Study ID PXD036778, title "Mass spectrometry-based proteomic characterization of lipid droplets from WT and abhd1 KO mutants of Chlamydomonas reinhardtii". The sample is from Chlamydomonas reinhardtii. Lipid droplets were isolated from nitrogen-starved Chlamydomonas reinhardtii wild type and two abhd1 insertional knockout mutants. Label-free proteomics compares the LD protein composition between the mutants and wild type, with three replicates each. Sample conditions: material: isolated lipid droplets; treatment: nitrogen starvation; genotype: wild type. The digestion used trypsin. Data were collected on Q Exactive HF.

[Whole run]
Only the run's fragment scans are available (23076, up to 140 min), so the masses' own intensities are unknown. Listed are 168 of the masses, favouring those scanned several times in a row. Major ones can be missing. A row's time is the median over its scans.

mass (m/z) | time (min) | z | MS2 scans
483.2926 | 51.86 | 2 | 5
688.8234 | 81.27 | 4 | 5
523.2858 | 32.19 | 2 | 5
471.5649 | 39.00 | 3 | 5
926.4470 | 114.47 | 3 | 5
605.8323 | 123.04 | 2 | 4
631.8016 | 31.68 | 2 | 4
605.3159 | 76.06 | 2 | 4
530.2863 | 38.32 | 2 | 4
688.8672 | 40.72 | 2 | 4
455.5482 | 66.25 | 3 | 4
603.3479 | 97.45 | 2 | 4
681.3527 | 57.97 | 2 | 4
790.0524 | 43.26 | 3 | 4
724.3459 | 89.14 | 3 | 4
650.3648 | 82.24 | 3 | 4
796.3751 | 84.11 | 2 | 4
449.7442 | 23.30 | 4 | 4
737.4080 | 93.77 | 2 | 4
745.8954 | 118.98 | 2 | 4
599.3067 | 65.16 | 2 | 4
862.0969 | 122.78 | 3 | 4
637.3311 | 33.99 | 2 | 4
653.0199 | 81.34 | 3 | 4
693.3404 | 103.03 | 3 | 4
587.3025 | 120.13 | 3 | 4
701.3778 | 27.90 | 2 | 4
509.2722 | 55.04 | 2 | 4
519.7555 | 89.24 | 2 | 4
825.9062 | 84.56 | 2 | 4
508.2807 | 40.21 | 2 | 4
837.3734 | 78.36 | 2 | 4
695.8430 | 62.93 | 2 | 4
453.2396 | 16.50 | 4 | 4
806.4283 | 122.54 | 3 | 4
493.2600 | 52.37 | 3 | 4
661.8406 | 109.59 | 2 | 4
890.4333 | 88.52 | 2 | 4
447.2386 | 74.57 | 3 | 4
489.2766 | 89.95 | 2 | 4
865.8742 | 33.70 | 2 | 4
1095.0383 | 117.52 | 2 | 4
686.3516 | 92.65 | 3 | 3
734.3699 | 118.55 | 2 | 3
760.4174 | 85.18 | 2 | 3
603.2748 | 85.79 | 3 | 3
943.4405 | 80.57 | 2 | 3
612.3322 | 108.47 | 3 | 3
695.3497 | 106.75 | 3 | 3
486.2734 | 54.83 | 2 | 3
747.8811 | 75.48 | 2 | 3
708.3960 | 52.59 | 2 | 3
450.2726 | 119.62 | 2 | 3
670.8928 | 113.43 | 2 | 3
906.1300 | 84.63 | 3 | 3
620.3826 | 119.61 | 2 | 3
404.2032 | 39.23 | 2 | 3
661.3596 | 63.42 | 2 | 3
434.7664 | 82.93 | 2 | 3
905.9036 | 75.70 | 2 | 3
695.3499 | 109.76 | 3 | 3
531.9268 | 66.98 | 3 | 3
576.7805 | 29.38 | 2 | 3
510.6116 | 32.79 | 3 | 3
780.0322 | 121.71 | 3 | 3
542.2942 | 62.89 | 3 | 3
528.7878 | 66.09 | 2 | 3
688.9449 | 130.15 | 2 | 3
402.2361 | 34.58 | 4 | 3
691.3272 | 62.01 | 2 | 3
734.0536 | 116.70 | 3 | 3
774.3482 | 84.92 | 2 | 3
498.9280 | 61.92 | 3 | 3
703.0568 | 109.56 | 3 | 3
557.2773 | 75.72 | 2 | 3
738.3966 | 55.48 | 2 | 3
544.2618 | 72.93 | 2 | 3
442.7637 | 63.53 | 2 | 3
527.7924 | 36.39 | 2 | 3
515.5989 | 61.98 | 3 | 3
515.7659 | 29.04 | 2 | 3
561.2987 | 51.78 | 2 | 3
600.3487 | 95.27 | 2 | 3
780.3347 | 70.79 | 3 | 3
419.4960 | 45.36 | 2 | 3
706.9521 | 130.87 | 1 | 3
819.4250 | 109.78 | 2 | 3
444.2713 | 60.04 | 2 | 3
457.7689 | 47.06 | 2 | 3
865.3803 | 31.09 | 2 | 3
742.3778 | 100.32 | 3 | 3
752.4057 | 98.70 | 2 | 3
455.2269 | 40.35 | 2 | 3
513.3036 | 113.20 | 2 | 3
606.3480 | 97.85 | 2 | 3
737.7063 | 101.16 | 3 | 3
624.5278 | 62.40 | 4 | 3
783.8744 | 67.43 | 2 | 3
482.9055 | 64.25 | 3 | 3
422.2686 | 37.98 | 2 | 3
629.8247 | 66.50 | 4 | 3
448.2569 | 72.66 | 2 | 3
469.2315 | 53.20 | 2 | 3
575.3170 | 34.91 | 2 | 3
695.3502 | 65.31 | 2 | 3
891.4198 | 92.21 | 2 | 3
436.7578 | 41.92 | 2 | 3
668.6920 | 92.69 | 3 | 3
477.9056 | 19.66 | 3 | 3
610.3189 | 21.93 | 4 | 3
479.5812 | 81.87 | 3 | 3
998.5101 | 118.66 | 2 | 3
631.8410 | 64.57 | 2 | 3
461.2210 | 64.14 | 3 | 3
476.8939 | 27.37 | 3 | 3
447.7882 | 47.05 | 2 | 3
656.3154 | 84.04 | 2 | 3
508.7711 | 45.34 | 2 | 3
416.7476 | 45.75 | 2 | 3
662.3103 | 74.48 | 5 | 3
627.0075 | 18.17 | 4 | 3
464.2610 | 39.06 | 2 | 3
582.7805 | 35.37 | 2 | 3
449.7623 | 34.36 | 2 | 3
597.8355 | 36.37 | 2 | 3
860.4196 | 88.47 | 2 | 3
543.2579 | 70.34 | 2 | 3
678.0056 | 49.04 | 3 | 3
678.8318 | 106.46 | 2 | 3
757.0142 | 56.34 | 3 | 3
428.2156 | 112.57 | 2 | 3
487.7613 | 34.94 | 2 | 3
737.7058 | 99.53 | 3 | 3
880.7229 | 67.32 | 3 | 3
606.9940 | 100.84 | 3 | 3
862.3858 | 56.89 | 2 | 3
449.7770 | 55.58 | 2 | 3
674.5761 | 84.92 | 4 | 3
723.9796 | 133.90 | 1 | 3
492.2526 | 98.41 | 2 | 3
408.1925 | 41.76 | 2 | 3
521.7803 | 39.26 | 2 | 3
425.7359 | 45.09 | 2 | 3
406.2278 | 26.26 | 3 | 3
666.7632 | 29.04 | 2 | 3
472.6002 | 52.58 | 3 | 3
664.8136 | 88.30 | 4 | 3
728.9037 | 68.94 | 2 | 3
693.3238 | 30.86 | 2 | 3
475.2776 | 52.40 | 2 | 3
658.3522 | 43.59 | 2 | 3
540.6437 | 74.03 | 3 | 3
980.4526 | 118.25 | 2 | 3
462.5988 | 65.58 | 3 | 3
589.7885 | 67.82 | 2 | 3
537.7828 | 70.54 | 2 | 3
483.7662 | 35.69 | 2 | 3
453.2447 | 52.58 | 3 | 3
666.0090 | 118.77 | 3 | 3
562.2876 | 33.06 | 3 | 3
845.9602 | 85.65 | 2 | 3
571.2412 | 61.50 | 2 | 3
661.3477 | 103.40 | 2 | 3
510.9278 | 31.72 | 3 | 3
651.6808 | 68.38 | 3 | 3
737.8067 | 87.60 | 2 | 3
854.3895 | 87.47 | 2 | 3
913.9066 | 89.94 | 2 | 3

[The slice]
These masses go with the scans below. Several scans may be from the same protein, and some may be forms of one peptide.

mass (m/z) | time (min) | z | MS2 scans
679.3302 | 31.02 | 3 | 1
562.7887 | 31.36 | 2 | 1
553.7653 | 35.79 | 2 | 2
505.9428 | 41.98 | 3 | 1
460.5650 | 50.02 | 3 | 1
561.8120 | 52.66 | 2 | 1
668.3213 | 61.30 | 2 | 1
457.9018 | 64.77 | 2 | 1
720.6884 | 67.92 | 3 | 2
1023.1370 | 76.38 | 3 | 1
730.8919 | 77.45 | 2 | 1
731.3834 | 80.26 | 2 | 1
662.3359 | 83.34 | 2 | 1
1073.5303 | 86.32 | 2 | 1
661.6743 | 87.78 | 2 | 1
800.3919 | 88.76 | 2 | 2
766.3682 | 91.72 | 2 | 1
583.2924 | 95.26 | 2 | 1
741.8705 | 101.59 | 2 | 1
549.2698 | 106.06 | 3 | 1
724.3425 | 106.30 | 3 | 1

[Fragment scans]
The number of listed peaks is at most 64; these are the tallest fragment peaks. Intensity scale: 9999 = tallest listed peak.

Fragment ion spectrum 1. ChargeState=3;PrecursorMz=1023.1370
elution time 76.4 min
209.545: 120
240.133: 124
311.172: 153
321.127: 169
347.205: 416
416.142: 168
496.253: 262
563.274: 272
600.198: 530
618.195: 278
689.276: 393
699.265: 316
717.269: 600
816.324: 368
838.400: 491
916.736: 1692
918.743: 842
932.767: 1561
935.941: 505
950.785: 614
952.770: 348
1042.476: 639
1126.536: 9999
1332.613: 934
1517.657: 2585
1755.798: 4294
Suggested sequence: SDAGDGDVVPAAAAGGPAAGQHEEVFQTDATR (confidence 90%)
Annotated peaks: 240.133 int(PAA) | 311.172 int(PAAA) | 347.205 y3 | 563.274 y5 | 600.198 b7-18 | 618.195 b7 | 699.265 b8-18 | 717.269 b8 | 816.324 b9 | 838.400 y7 | 935.941 y18^2 | 1042.476 y21^2 | 1126.536 y23^2 | 1332.613 y11

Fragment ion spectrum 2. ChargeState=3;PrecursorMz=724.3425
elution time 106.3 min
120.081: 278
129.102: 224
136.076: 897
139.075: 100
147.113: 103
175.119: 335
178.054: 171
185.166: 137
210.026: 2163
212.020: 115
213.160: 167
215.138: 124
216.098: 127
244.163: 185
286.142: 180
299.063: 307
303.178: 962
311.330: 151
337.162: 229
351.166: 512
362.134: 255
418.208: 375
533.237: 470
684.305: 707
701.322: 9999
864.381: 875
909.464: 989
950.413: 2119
Suggested sequence: VLYNDETDLLEYPADDGAR at M+2 (confidence 90%)
Annotated peaks: 136.076 Y immonium | 175.119 y1 | 185.166 a2 | 213.160 b2 | 303.178 y3 | 351.166 y7^2 | 418.208 y4 | 533.237 y5 | 684.305 y7-17 | 701.322 y7 | 864.381 y8 | 950.413 b8

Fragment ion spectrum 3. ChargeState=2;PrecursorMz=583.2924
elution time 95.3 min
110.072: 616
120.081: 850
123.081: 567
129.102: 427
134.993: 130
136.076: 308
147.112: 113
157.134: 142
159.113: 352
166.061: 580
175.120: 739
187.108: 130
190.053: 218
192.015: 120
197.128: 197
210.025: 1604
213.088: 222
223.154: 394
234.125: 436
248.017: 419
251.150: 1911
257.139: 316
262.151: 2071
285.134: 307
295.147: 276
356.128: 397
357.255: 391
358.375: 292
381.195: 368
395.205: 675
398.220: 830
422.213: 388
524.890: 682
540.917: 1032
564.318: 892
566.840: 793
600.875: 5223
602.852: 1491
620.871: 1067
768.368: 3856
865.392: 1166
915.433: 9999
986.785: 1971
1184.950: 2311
Suggested sequence: LHFFFPDSR (confidence 99%)
Annotated peaks: 110.072 H immonium | 120.081 F immonium | 175.120 y1 | 213.088 int(PD) | 223.154 a2 | 251.150 b2 | 257.139 int(HF-28) | 262.151 y2 | 285.134 int(HF) | 395.205 b6^2 | 398.220 b3 | 768.368 y6 | 915.433 y7

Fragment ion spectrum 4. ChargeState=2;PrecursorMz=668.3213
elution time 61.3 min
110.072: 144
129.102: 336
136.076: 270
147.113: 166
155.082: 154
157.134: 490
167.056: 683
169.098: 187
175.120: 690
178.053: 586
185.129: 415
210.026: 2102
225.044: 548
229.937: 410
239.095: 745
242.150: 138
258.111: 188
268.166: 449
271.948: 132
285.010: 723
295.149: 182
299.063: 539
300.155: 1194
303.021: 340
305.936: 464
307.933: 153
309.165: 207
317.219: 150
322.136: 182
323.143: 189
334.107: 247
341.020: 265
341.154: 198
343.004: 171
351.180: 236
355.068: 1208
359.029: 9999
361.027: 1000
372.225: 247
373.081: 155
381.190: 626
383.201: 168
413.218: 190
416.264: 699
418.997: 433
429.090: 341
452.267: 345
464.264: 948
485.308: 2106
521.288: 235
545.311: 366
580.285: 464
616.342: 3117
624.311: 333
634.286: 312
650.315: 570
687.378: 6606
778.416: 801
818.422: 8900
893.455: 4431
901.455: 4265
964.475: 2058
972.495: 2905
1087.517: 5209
Suggested sequence: LADAM[Oxidation]MAAELQR (confidence 99%)
Annotated peaks: 157.134 a2 | 175.120 y1 | 185.129 b2 | 258.111 int(ADA) | 300.155 b3 | 334.107 int(DAM[Oxidation]) | 416.264 y3 | 545.311 y4 | 616.342 y5 | 687.378 y6 | 818.422 y7 | 901.455 y8-64 | 972.495 y9-64 | 1087.517 y10-64

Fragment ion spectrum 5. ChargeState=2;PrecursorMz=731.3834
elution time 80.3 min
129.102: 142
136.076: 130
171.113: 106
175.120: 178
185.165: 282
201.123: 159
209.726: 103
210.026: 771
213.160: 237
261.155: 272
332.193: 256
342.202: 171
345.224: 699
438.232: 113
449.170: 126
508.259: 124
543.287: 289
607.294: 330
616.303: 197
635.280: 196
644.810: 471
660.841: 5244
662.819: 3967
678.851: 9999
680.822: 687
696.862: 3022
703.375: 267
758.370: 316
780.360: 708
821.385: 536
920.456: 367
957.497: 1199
Suggested sequence: LVEVTVVDM[Oxidation]N[Deamidated]GIR (confidence 80%)
Annotated peaks: 175.120 y1 | 185.165 a2 | 213.160 b2 | 342.202 b3 | 345.224 y3 | 543.287 y5-64 | 607.294 y5 | 616.303 y11-18^2 | 821.385 y7 | 920.456 y8

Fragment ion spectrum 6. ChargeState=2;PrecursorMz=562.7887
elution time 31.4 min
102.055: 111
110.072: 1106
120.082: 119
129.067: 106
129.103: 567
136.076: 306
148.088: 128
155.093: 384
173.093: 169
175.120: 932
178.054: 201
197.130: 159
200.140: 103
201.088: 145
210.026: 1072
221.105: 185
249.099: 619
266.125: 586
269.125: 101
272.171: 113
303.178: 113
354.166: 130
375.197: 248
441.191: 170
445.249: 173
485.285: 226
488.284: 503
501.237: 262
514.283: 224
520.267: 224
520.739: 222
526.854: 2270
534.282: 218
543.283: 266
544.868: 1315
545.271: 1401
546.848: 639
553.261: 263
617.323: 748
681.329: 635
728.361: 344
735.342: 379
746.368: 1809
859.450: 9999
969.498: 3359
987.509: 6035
Suggested sequence: HQLEELAER (confidence 99%)
Annotated peaks: 102.055 E immonium | 110.072 H immonium | 173.093 int(AE-28) | 175.120 y1 | 201.088 int(AE) | 249.099 b2-17 | 266.125 b2 | 375.197 y3 | 488.284 y4 | 617.323 y5 | 728.361 y6-18 | 746.368 y6 | 859.450 y7 | 969.498 y8-18 | 987.509 y8

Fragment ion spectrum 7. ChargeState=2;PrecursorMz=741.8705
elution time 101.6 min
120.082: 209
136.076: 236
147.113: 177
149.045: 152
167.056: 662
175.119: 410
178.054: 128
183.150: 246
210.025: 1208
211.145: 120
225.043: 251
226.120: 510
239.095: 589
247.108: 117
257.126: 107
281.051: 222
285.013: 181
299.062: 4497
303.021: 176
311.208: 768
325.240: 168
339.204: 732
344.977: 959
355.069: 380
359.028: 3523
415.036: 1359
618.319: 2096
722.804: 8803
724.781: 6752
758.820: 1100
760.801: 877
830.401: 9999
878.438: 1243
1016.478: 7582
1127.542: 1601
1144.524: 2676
Suggested sequence: AGPLQWPDLNSER (confidence 99%)
Annotated peaks: 175.119 y1 | 226.120 b3 | 311.208 a4 | 339.204 b4 | 618.319 y5 | 830.401 y7 | 1016.478 y8 | 1144.524 y9

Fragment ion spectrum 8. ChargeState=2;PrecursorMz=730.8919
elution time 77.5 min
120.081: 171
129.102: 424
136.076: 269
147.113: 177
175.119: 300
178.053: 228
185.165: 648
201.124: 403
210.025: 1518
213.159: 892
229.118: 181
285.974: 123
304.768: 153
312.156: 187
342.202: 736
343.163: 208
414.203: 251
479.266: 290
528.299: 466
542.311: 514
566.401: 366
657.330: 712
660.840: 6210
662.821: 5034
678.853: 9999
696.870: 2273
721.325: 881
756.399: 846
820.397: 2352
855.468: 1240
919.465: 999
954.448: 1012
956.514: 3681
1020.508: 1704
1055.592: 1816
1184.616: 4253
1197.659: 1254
Suggested sequence: LVEVTVVDM[Oxidation]NGIR (confidence 99%)
Annotated peaks: 175.119 y1 | 185.165 a2 | 213.159 b2 | 342.202 b3 | 542.311 b5 | 657.330 y6-64 | 721.325 y6 | 756.399 y7-64 | 820.397 y7 | 855.468 b8 | 919.465 y8 | 956.514 y9-64 | 1020.508 y9

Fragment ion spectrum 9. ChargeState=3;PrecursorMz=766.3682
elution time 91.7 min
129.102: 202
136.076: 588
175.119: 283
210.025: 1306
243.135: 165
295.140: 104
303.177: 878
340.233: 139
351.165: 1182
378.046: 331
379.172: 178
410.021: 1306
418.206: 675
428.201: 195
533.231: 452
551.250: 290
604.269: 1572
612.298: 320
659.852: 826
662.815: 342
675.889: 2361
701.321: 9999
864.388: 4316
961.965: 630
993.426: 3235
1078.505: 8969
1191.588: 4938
Suggested sequence: KVLYNDETDLLEYPADDGAR (confidence 99%)
Annotated peaks: 136.076 Y immonium | 175.119 y1 | 243.135 int(LE) | 303.177 y3 | 351.165 y7^2 | 418.206 y4 | 533.231 y5 | 604.269 y6 | 701.321 y7 | 864.388 y8 | 993.426 y9 | 1078.505 b9 | 1191.588 b10

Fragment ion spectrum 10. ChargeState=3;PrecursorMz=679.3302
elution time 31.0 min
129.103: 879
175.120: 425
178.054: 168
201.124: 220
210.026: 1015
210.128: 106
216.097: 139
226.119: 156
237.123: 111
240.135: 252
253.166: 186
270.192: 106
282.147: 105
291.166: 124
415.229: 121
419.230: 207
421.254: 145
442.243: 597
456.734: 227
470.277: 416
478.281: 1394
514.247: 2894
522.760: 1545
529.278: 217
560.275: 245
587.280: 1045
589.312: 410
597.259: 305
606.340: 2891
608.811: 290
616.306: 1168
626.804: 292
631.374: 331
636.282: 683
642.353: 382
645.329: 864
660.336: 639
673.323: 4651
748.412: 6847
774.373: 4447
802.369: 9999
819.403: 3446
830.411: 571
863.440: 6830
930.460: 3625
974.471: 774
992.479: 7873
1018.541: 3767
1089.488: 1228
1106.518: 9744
Suggested sequence: LRGDSSGEKNEDAAQGFVR (confidence 99%)
Annotated peaks: 175.120 y1 | 253.166 b2-17 | 270.192 b2 | 421.254 y3 | 442.243 b4 | 456.734 b9-18^2 | 478.281 y4 | 514.247 b10-17^2 | 522.760 b10^2 | 529.278 b5 | 587.280 b11^2 | 589.312 y5-17 | 606.340 y5 | 608.811 y11-18^2 | 616.306 b6 | 636.282 b12-17^2 | 645.329 a7 | 660.336 y6-17 | 673.323 b7 | 748.412 y7 | 774.373 a8 | 802.369 b8 | 863.440 y8 | 930.460 b9 | 974.471 y9-18 | 992.479 y9 | 1089.488 y10-17 | 1106.518 y10

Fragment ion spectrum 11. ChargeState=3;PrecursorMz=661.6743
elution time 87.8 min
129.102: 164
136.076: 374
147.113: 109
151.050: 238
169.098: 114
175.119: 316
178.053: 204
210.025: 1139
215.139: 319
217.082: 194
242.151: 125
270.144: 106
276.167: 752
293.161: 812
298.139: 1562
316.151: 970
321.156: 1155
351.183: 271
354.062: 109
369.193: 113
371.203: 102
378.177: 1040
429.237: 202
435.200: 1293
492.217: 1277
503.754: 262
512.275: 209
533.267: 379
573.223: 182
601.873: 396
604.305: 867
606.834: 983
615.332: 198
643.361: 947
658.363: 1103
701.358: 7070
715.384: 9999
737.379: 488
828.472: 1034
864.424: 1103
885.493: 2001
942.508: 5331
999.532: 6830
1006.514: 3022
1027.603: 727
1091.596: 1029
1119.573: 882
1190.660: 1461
Suggested sequence: LGGRYM[Oxidation]ALGALYPAAADTR (confidence 90%)
Annotated peaks: 136.076 Y immonium | 175.119 y1 | 242.151 int(ALG) | 276.167 y2 | 351.183 y7^2 | 533.267 y5 | 604.305 y6 | 701.358 y7 | 864.424 y8 | 1006.514 b10

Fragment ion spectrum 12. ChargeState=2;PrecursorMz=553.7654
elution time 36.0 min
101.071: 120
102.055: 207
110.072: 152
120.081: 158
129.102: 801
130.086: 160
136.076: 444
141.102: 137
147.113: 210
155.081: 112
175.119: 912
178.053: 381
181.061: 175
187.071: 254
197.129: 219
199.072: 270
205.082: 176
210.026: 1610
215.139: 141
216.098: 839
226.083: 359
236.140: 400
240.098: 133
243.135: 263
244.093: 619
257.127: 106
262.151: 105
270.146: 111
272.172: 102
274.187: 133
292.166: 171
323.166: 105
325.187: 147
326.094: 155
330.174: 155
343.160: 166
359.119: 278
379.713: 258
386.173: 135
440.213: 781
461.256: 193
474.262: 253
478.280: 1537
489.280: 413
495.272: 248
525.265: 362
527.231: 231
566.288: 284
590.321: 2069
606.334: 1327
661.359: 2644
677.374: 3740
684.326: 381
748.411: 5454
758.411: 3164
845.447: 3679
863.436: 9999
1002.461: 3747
Compared with scan 10, the neutral mass is about 929.45 Da lighter. Shared peaks include that scan's y1, y4, y5, y7 and y8.
Suggested sequence: NEDAAQGFVR (confidence 99%)
Annotated peaks: 101.071 Q immonium | 102.055 E immonium | 120.081 F immonium | 175.119 y1 | 187.071 int(DA) | 216.098 a2 | 226.083 b2-18 | 244.093 b2 | 274.187 y2 | 359.119 b3 | 461.256 y4-17 | 478.280 y4 | 606.334 y5 | 677.374 y6 | 748.411 y7 | 863.436 y8

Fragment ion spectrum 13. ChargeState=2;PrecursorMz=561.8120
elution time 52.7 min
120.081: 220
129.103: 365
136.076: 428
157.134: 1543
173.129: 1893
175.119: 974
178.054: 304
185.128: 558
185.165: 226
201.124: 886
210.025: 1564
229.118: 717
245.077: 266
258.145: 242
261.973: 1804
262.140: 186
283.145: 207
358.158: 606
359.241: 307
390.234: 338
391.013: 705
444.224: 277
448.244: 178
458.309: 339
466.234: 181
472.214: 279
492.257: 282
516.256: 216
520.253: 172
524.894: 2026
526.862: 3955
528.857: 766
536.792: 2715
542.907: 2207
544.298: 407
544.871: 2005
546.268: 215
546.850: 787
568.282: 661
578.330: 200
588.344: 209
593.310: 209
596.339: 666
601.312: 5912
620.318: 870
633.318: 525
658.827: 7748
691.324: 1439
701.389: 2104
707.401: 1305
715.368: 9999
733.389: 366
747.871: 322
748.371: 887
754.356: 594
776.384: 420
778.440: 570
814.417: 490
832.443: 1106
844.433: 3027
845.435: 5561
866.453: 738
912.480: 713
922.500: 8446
Suggested sequence: SIGSAFGLKDK (confidence 98%)
Annotated peaks: 120.081 F immonium | 129.103 y1-18 | 173.129 a2 | 201.124 b2 | 258.145 b3 | 262.140 y2 | 390.234 y3 | 707.401 y6 | 715.368 b8-18 | 733.389 b8 | 778.440 y7 | 922.500 y9

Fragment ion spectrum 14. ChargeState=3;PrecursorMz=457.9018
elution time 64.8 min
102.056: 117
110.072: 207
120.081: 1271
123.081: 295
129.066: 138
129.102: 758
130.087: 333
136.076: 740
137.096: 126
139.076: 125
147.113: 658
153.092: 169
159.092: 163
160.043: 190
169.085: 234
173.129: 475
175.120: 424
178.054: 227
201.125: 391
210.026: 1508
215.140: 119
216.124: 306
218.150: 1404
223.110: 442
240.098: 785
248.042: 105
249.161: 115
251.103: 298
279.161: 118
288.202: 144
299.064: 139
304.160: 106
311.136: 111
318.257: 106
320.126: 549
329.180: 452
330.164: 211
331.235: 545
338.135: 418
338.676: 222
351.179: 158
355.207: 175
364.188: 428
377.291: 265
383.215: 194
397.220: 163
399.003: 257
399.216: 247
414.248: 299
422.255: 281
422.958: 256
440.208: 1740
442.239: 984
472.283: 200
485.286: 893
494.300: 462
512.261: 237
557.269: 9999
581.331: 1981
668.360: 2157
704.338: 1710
Suggested sequence: VRGEDFSSYLAK (confidence 99%)
Annotated peaks: 102.056 E immonium | 120.081 F immonium | 129.102 y1-18 | 130.087 y1-17 | 136.076 Y immonium | 147.113 y1 | 201.125 y2-17 | 218.150 y2 | 223.110 int(SY-28) | 251.103 int(SY) | 320.126 int(SSY-18) | 331.235 y3 | 338.135 int(SSY) | 364.188 int(SYL) | 399.216 y7-18^2 | 414.248 a4 | 442.239 b4 | 494.300 y4 | 557.269 b5 | 581.331 y5 | 668.360 y6 | 704.338 b6

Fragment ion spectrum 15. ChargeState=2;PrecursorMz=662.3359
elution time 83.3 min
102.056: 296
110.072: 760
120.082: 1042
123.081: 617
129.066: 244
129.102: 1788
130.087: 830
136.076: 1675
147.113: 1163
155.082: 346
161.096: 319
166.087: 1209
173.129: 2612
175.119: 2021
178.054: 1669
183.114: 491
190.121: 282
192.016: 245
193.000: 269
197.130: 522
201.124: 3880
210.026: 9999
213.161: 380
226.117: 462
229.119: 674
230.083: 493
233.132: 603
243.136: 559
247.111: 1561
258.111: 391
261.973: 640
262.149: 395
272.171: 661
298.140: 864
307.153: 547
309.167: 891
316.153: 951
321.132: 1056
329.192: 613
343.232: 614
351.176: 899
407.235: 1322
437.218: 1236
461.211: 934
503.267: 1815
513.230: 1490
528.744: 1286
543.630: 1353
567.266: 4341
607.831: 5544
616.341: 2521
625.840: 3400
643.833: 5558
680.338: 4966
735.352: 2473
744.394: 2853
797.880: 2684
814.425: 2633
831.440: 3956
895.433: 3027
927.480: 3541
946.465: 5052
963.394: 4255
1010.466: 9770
Suggested sequence: ISLDTNLC[Carbamidomethyl]M[Oxidation]IK (confidence 99%)
Annotated peaks: 129.102 y1-18 | 130.087 y1-17 | 147.113 y1 | 173.129 a2 | 183.114 b2-18 | 201.124 b2 | 298.140 int(SLD-18) | 316.153 int(SLD) | 343.232 y3-64 | 407.235 y3 | 503.267 y4-64 | 567.266 y4 | 680.338 y5 | 831.440 y7-64 | 895.433 y7 | 946.465 y8-64 | 1010.466 y8

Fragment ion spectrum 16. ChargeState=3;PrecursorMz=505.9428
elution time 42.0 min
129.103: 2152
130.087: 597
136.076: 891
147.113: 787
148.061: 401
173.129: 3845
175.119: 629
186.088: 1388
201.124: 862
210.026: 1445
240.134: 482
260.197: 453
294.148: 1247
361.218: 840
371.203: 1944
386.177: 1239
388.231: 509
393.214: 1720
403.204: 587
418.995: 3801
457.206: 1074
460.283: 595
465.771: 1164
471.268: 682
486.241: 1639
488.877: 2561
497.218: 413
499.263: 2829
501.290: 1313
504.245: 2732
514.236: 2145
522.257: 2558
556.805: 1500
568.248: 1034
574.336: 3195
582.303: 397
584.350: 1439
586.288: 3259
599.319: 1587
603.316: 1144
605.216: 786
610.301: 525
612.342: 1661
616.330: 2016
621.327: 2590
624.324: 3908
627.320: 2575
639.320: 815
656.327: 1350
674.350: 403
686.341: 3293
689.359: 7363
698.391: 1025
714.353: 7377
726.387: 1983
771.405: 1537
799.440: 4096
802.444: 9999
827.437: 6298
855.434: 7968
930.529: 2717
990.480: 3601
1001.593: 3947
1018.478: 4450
Suggested sequence: ANVTEAKIDNVSVR (confidence 99%)
Annotated peaks: 175.119 y1 | 186.088 b2 | 361.218 y3 | 393.214 y7-17^2 | 460.283 y4 | 465.771 y8^2 | 501.290 y9^2 | 556.805 y10-18^2 | 574.336 y5 | 586.288 b6 | 616.330 y11^2 | 689.359 y6 | 802.444 y7 | 930.529 y8 | 1001.593 y9

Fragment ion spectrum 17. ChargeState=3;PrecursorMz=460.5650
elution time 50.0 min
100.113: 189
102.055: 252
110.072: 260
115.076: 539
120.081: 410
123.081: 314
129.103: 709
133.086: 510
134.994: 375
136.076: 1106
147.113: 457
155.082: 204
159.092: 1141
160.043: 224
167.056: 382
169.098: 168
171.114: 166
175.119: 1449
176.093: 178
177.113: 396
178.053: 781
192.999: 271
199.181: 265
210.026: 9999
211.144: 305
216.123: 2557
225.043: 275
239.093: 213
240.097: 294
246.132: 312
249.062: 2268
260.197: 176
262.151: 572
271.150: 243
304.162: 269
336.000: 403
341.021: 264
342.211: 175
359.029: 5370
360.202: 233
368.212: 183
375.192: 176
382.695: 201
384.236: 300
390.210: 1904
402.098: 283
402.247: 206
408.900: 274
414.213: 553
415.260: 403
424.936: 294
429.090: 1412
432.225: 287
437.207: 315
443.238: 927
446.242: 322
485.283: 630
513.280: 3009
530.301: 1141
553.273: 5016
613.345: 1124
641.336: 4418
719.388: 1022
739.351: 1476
Suggested sequence: NRIEQWYQSR (confidence 99%)
Annotated peaks: 102.055 E immonium | 136.076 Y immonium | 159.092 W immonium | 175.119 y1 | 262.151 y2 | 271.150 b2 | 384.236 b3 | 390.210 y3 | 414.213 b6^2 | 485.283 a4 | 513.280 b4 | 553.273 y4 | 613.345 a5 | 641.336 b5 | 739.351 y5

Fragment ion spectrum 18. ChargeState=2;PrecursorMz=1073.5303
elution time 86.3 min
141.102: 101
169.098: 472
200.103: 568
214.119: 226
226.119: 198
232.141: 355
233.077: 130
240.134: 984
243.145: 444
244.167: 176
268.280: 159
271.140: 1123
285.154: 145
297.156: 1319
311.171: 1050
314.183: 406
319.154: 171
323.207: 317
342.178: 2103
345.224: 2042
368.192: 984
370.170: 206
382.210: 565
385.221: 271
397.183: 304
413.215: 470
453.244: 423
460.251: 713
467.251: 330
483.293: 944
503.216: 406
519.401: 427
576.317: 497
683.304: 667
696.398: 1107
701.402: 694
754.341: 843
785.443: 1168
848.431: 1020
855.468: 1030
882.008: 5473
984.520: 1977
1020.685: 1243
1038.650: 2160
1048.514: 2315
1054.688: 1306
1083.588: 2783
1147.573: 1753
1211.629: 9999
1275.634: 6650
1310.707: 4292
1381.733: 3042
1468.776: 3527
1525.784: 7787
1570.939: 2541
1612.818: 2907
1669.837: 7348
Suggested sequence: AAGAAAGSGSAVQVEAM[Oxidation]QLDLGR (confidence 99%)
Annotated peaks: 200.103 b3 | 214.119 int(AAA) | 232.141 y2 | 243.145 a4 | 271.140 b4 | 314.183 a5 | 342.178 b5 | 345.224 y3 | 385.221 a6 | 413.215 b6 | 460.251 y4 | 683.304 b10-18 | 701.402 y6 | 754.341 b11-18 | 848.431 y7 | 855.468 y8-64 | 1048.514 y9 | 1147.573 y10 | 1275.634 y11 | 1310.707 y12-64 | 1468.776 y14-64

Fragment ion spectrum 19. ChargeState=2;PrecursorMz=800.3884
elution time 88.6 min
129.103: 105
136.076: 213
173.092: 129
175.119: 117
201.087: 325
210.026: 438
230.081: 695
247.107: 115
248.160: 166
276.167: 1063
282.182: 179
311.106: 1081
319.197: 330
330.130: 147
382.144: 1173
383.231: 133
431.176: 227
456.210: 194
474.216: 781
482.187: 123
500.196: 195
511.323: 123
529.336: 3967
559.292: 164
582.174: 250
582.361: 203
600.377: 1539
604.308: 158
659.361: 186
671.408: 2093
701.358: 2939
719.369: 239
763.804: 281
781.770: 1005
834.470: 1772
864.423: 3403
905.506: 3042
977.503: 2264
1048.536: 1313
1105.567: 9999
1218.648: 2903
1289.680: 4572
Compared with scan 11, the neutral mass is about 383.24 Da lighter. The peaks in common include that scan's y1, y2, y6, y7 and y8.
Suggested sequence: YM[Oxidation]ALGALYPAAADTR (confidence 90%)
Annotated peaks: 136.076 Y immonium | 175.119 y1 | 247.107 b2-64 | 276.167 y2 | 311.106 b2 | 382.144 b3 | 604.308 y6 | 701.358 y7 | 864.423 y8 | 977.503 y9 | 1048.536 y10 | 1105.567 y11 | 1218.648 y12 | 1289.680 y13

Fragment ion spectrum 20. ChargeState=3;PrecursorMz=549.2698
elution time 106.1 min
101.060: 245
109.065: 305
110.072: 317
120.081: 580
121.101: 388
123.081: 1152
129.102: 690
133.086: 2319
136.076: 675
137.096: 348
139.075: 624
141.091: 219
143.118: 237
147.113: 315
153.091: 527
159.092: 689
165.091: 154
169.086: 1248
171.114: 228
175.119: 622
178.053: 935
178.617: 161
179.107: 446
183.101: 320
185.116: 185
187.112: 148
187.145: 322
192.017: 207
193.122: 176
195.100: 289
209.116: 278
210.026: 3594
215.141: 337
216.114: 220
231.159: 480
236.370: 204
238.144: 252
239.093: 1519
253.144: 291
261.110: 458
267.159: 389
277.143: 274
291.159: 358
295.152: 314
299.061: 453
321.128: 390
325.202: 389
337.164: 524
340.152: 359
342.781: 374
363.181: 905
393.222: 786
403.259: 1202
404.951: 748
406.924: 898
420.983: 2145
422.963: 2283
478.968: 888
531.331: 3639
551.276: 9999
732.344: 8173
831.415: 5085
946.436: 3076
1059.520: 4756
Suggested sequence: ITGWELDVSHDFAR (confidence 99%)
Annotated peaks: 110.072 H immonium | 120.081 F immonium | 159.092 W immonium | 175.119 y1 | 187.145 a2 | 215.141 b2 | 393.222 y3 | 732.344 y6 | 831.415 y7 | 946.436 y8 | 1059.520 y9

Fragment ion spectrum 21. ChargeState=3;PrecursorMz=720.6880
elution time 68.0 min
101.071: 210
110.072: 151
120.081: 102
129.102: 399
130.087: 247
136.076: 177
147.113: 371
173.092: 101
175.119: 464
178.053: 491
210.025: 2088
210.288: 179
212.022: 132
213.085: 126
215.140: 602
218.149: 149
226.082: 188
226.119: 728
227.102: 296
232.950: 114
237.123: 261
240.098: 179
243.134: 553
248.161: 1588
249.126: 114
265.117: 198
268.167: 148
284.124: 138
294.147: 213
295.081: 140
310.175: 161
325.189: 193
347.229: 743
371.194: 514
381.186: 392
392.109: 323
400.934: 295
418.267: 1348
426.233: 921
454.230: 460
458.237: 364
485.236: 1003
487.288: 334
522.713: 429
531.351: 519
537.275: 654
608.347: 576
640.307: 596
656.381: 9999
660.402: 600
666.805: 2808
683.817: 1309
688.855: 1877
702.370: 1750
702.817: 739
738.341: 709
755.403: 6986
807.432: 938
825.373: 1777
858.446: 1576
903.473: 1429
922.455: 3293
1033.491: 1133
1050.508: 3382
Suggested sequence: IEQNPEGGLTAQDM[Oxidation]EIAVTK (confidence 99%)
Annotated peaks: 101.071 Q immonium | 129.102 y1-18 | 130.087 y1-17 | 147.113 y1 | 215.140 a2 | 243.134 b2 | 248.161 y2 | 284.124 int(PEG) | 347.229 y3 | 371.194 b3 | 418.267 y4 | 454.230 int(PEGGL) | 485.236 b4 | 531.351 y5 | 807.432 y7 | 825.373 b8 | 922.455 y8 | 1033.491 y9-17 | 1050.508 y9

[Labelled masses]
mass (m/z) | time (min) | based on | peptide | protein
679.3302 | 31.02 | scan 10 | LRGDSSGEKNEDAAQGFVR | SPX domain-containing protein (A0A2K3DF66)
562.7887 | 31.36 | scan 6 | HQLEELAER | Uncharacterized protein (A0A2K3DDJ6)
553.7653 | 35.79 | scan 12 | NEDAAQGFVR | SPX domain-containing protein (A0A2K3DF66)
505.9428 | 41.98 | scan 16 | ANVTEAKIDNVSVR | Bacterial surface antigen (D15) domain-containing protein (A8IE32)
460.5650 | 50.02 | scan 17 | NRIEQWYQSR | Bacterial surface antigen (D15) domain-containing protein (A8IE32)
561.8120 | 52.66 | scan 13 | SIGSAFGLKDK | Uncharacterized protein (A8J6H7)
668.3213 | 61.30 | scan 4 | LADAM[Oxidation]MAAELQR | Uncharacterized protein (A0A2K3DHN3)
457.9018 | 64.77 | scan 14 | VRGEDFSSYLAK | Uncharacterized protein (A0A2K3DDJ6)
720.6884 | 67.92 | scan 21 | IEQNPEGGLTAQDM[Oxidation]EIAVTK | Uncharacterized protein (A0A2K3DDJ6)
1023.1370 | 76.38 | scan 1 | SDAGDGDVVPAAAAGGPAAGQHEEVFQTDATR | AAA+ ATPase domain-containing protein (A0A2K3E613)
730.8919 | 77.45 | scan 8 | LVEVTVVDM[Oxidation]NGIR | Mitochondrial NADH:ubiquinone oxidoreductase 19 kDa subunit (Q6QAY1)
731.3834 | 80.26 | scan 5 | LVEVTVVDM[Oxidation]N[Deamidated]GIR (uncertain) | Mitochondrial NADH:ubiquinone oxidoreductase 19 kDa subunit (Q6QAY1), if the peptide is right
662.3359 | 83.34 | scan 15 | ISLDTNLC[Carbamidomethyl]M[Oxidation]IK | SPX domain-containing protein (A0A2K3DF66)
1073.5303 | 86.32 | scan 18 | AAGAAAGSGSAVQVEAM[Oxidation]QLDLGR | Uncharacterized protein (A0A2K3DHN3)
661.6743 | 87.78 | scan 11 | LGGRYM[Oxidation]ALGALYPAAADTR | Uncharacterized protein (A0A2K3DHN3)
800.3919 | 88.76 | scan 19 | YM[Oxidation]ALGALYPAAADTR | Uncharacterized protein (A0A2K3DHN3)
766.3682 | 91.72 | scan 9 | KVLYNDETDLLEYPADDGAR | Uncharacterized protein (A8J6H7)
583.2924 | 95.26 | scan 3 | LHFFFPDSR | Uncharacterized protein (A0A2K3DDJ6)
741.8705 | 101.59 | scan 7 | AGPLQWPDLNSER | Uncharacterized protein (A0A2K3DHN3)
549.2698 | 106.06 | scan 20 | ITGWELDVSHDFAR | Uncharacterized protein (A8J6H7)
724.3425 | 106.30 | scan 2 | VLYNDETDLLEYPADDGAR at M+2 | Uncharacterized protein (A8J6H7)

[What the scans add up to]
- Scans 2, 9, 13 and 20: 4 peptides of Uncharacterized protein (CHLRE_17g722750v5, A8J6H7). These scans cover residues 24-34, 178-197 and 272-285 of its 363 residues.
- Scans 3, 6, 14 and 21: 4 peptides of Uncharacterized protein (CHLRE_09g390604v5, A0A2K3DDJ6). These scans cover residues 99-107, 136-144, 192-203 and 221-240 of its 246 residues.
- Scans 4, 7, 11, 18 and 19: 5 peptides of Uncharacterized protein (CHLRE_08g375350v5, A0A2K3DHN3). These scans cover residues 144-166, 271-283, 296-307 and 419-437 of its 462 residues.
- Scans 10, 12 and 15: 3 peptides of SPX domain-containing protein (CHLRE_09g402775v5, A0A2K3DF66). These scans cover residues 184-202 and 384-394 of its 778 residues.
- Scans 16 and 17: 2 peptides of Bacterial surface antigen (D15) domain-containing protein (CHLRE_03g175200v5, A8IE32). These scans cover residues 287-296 and 316-329 of its 798 residues.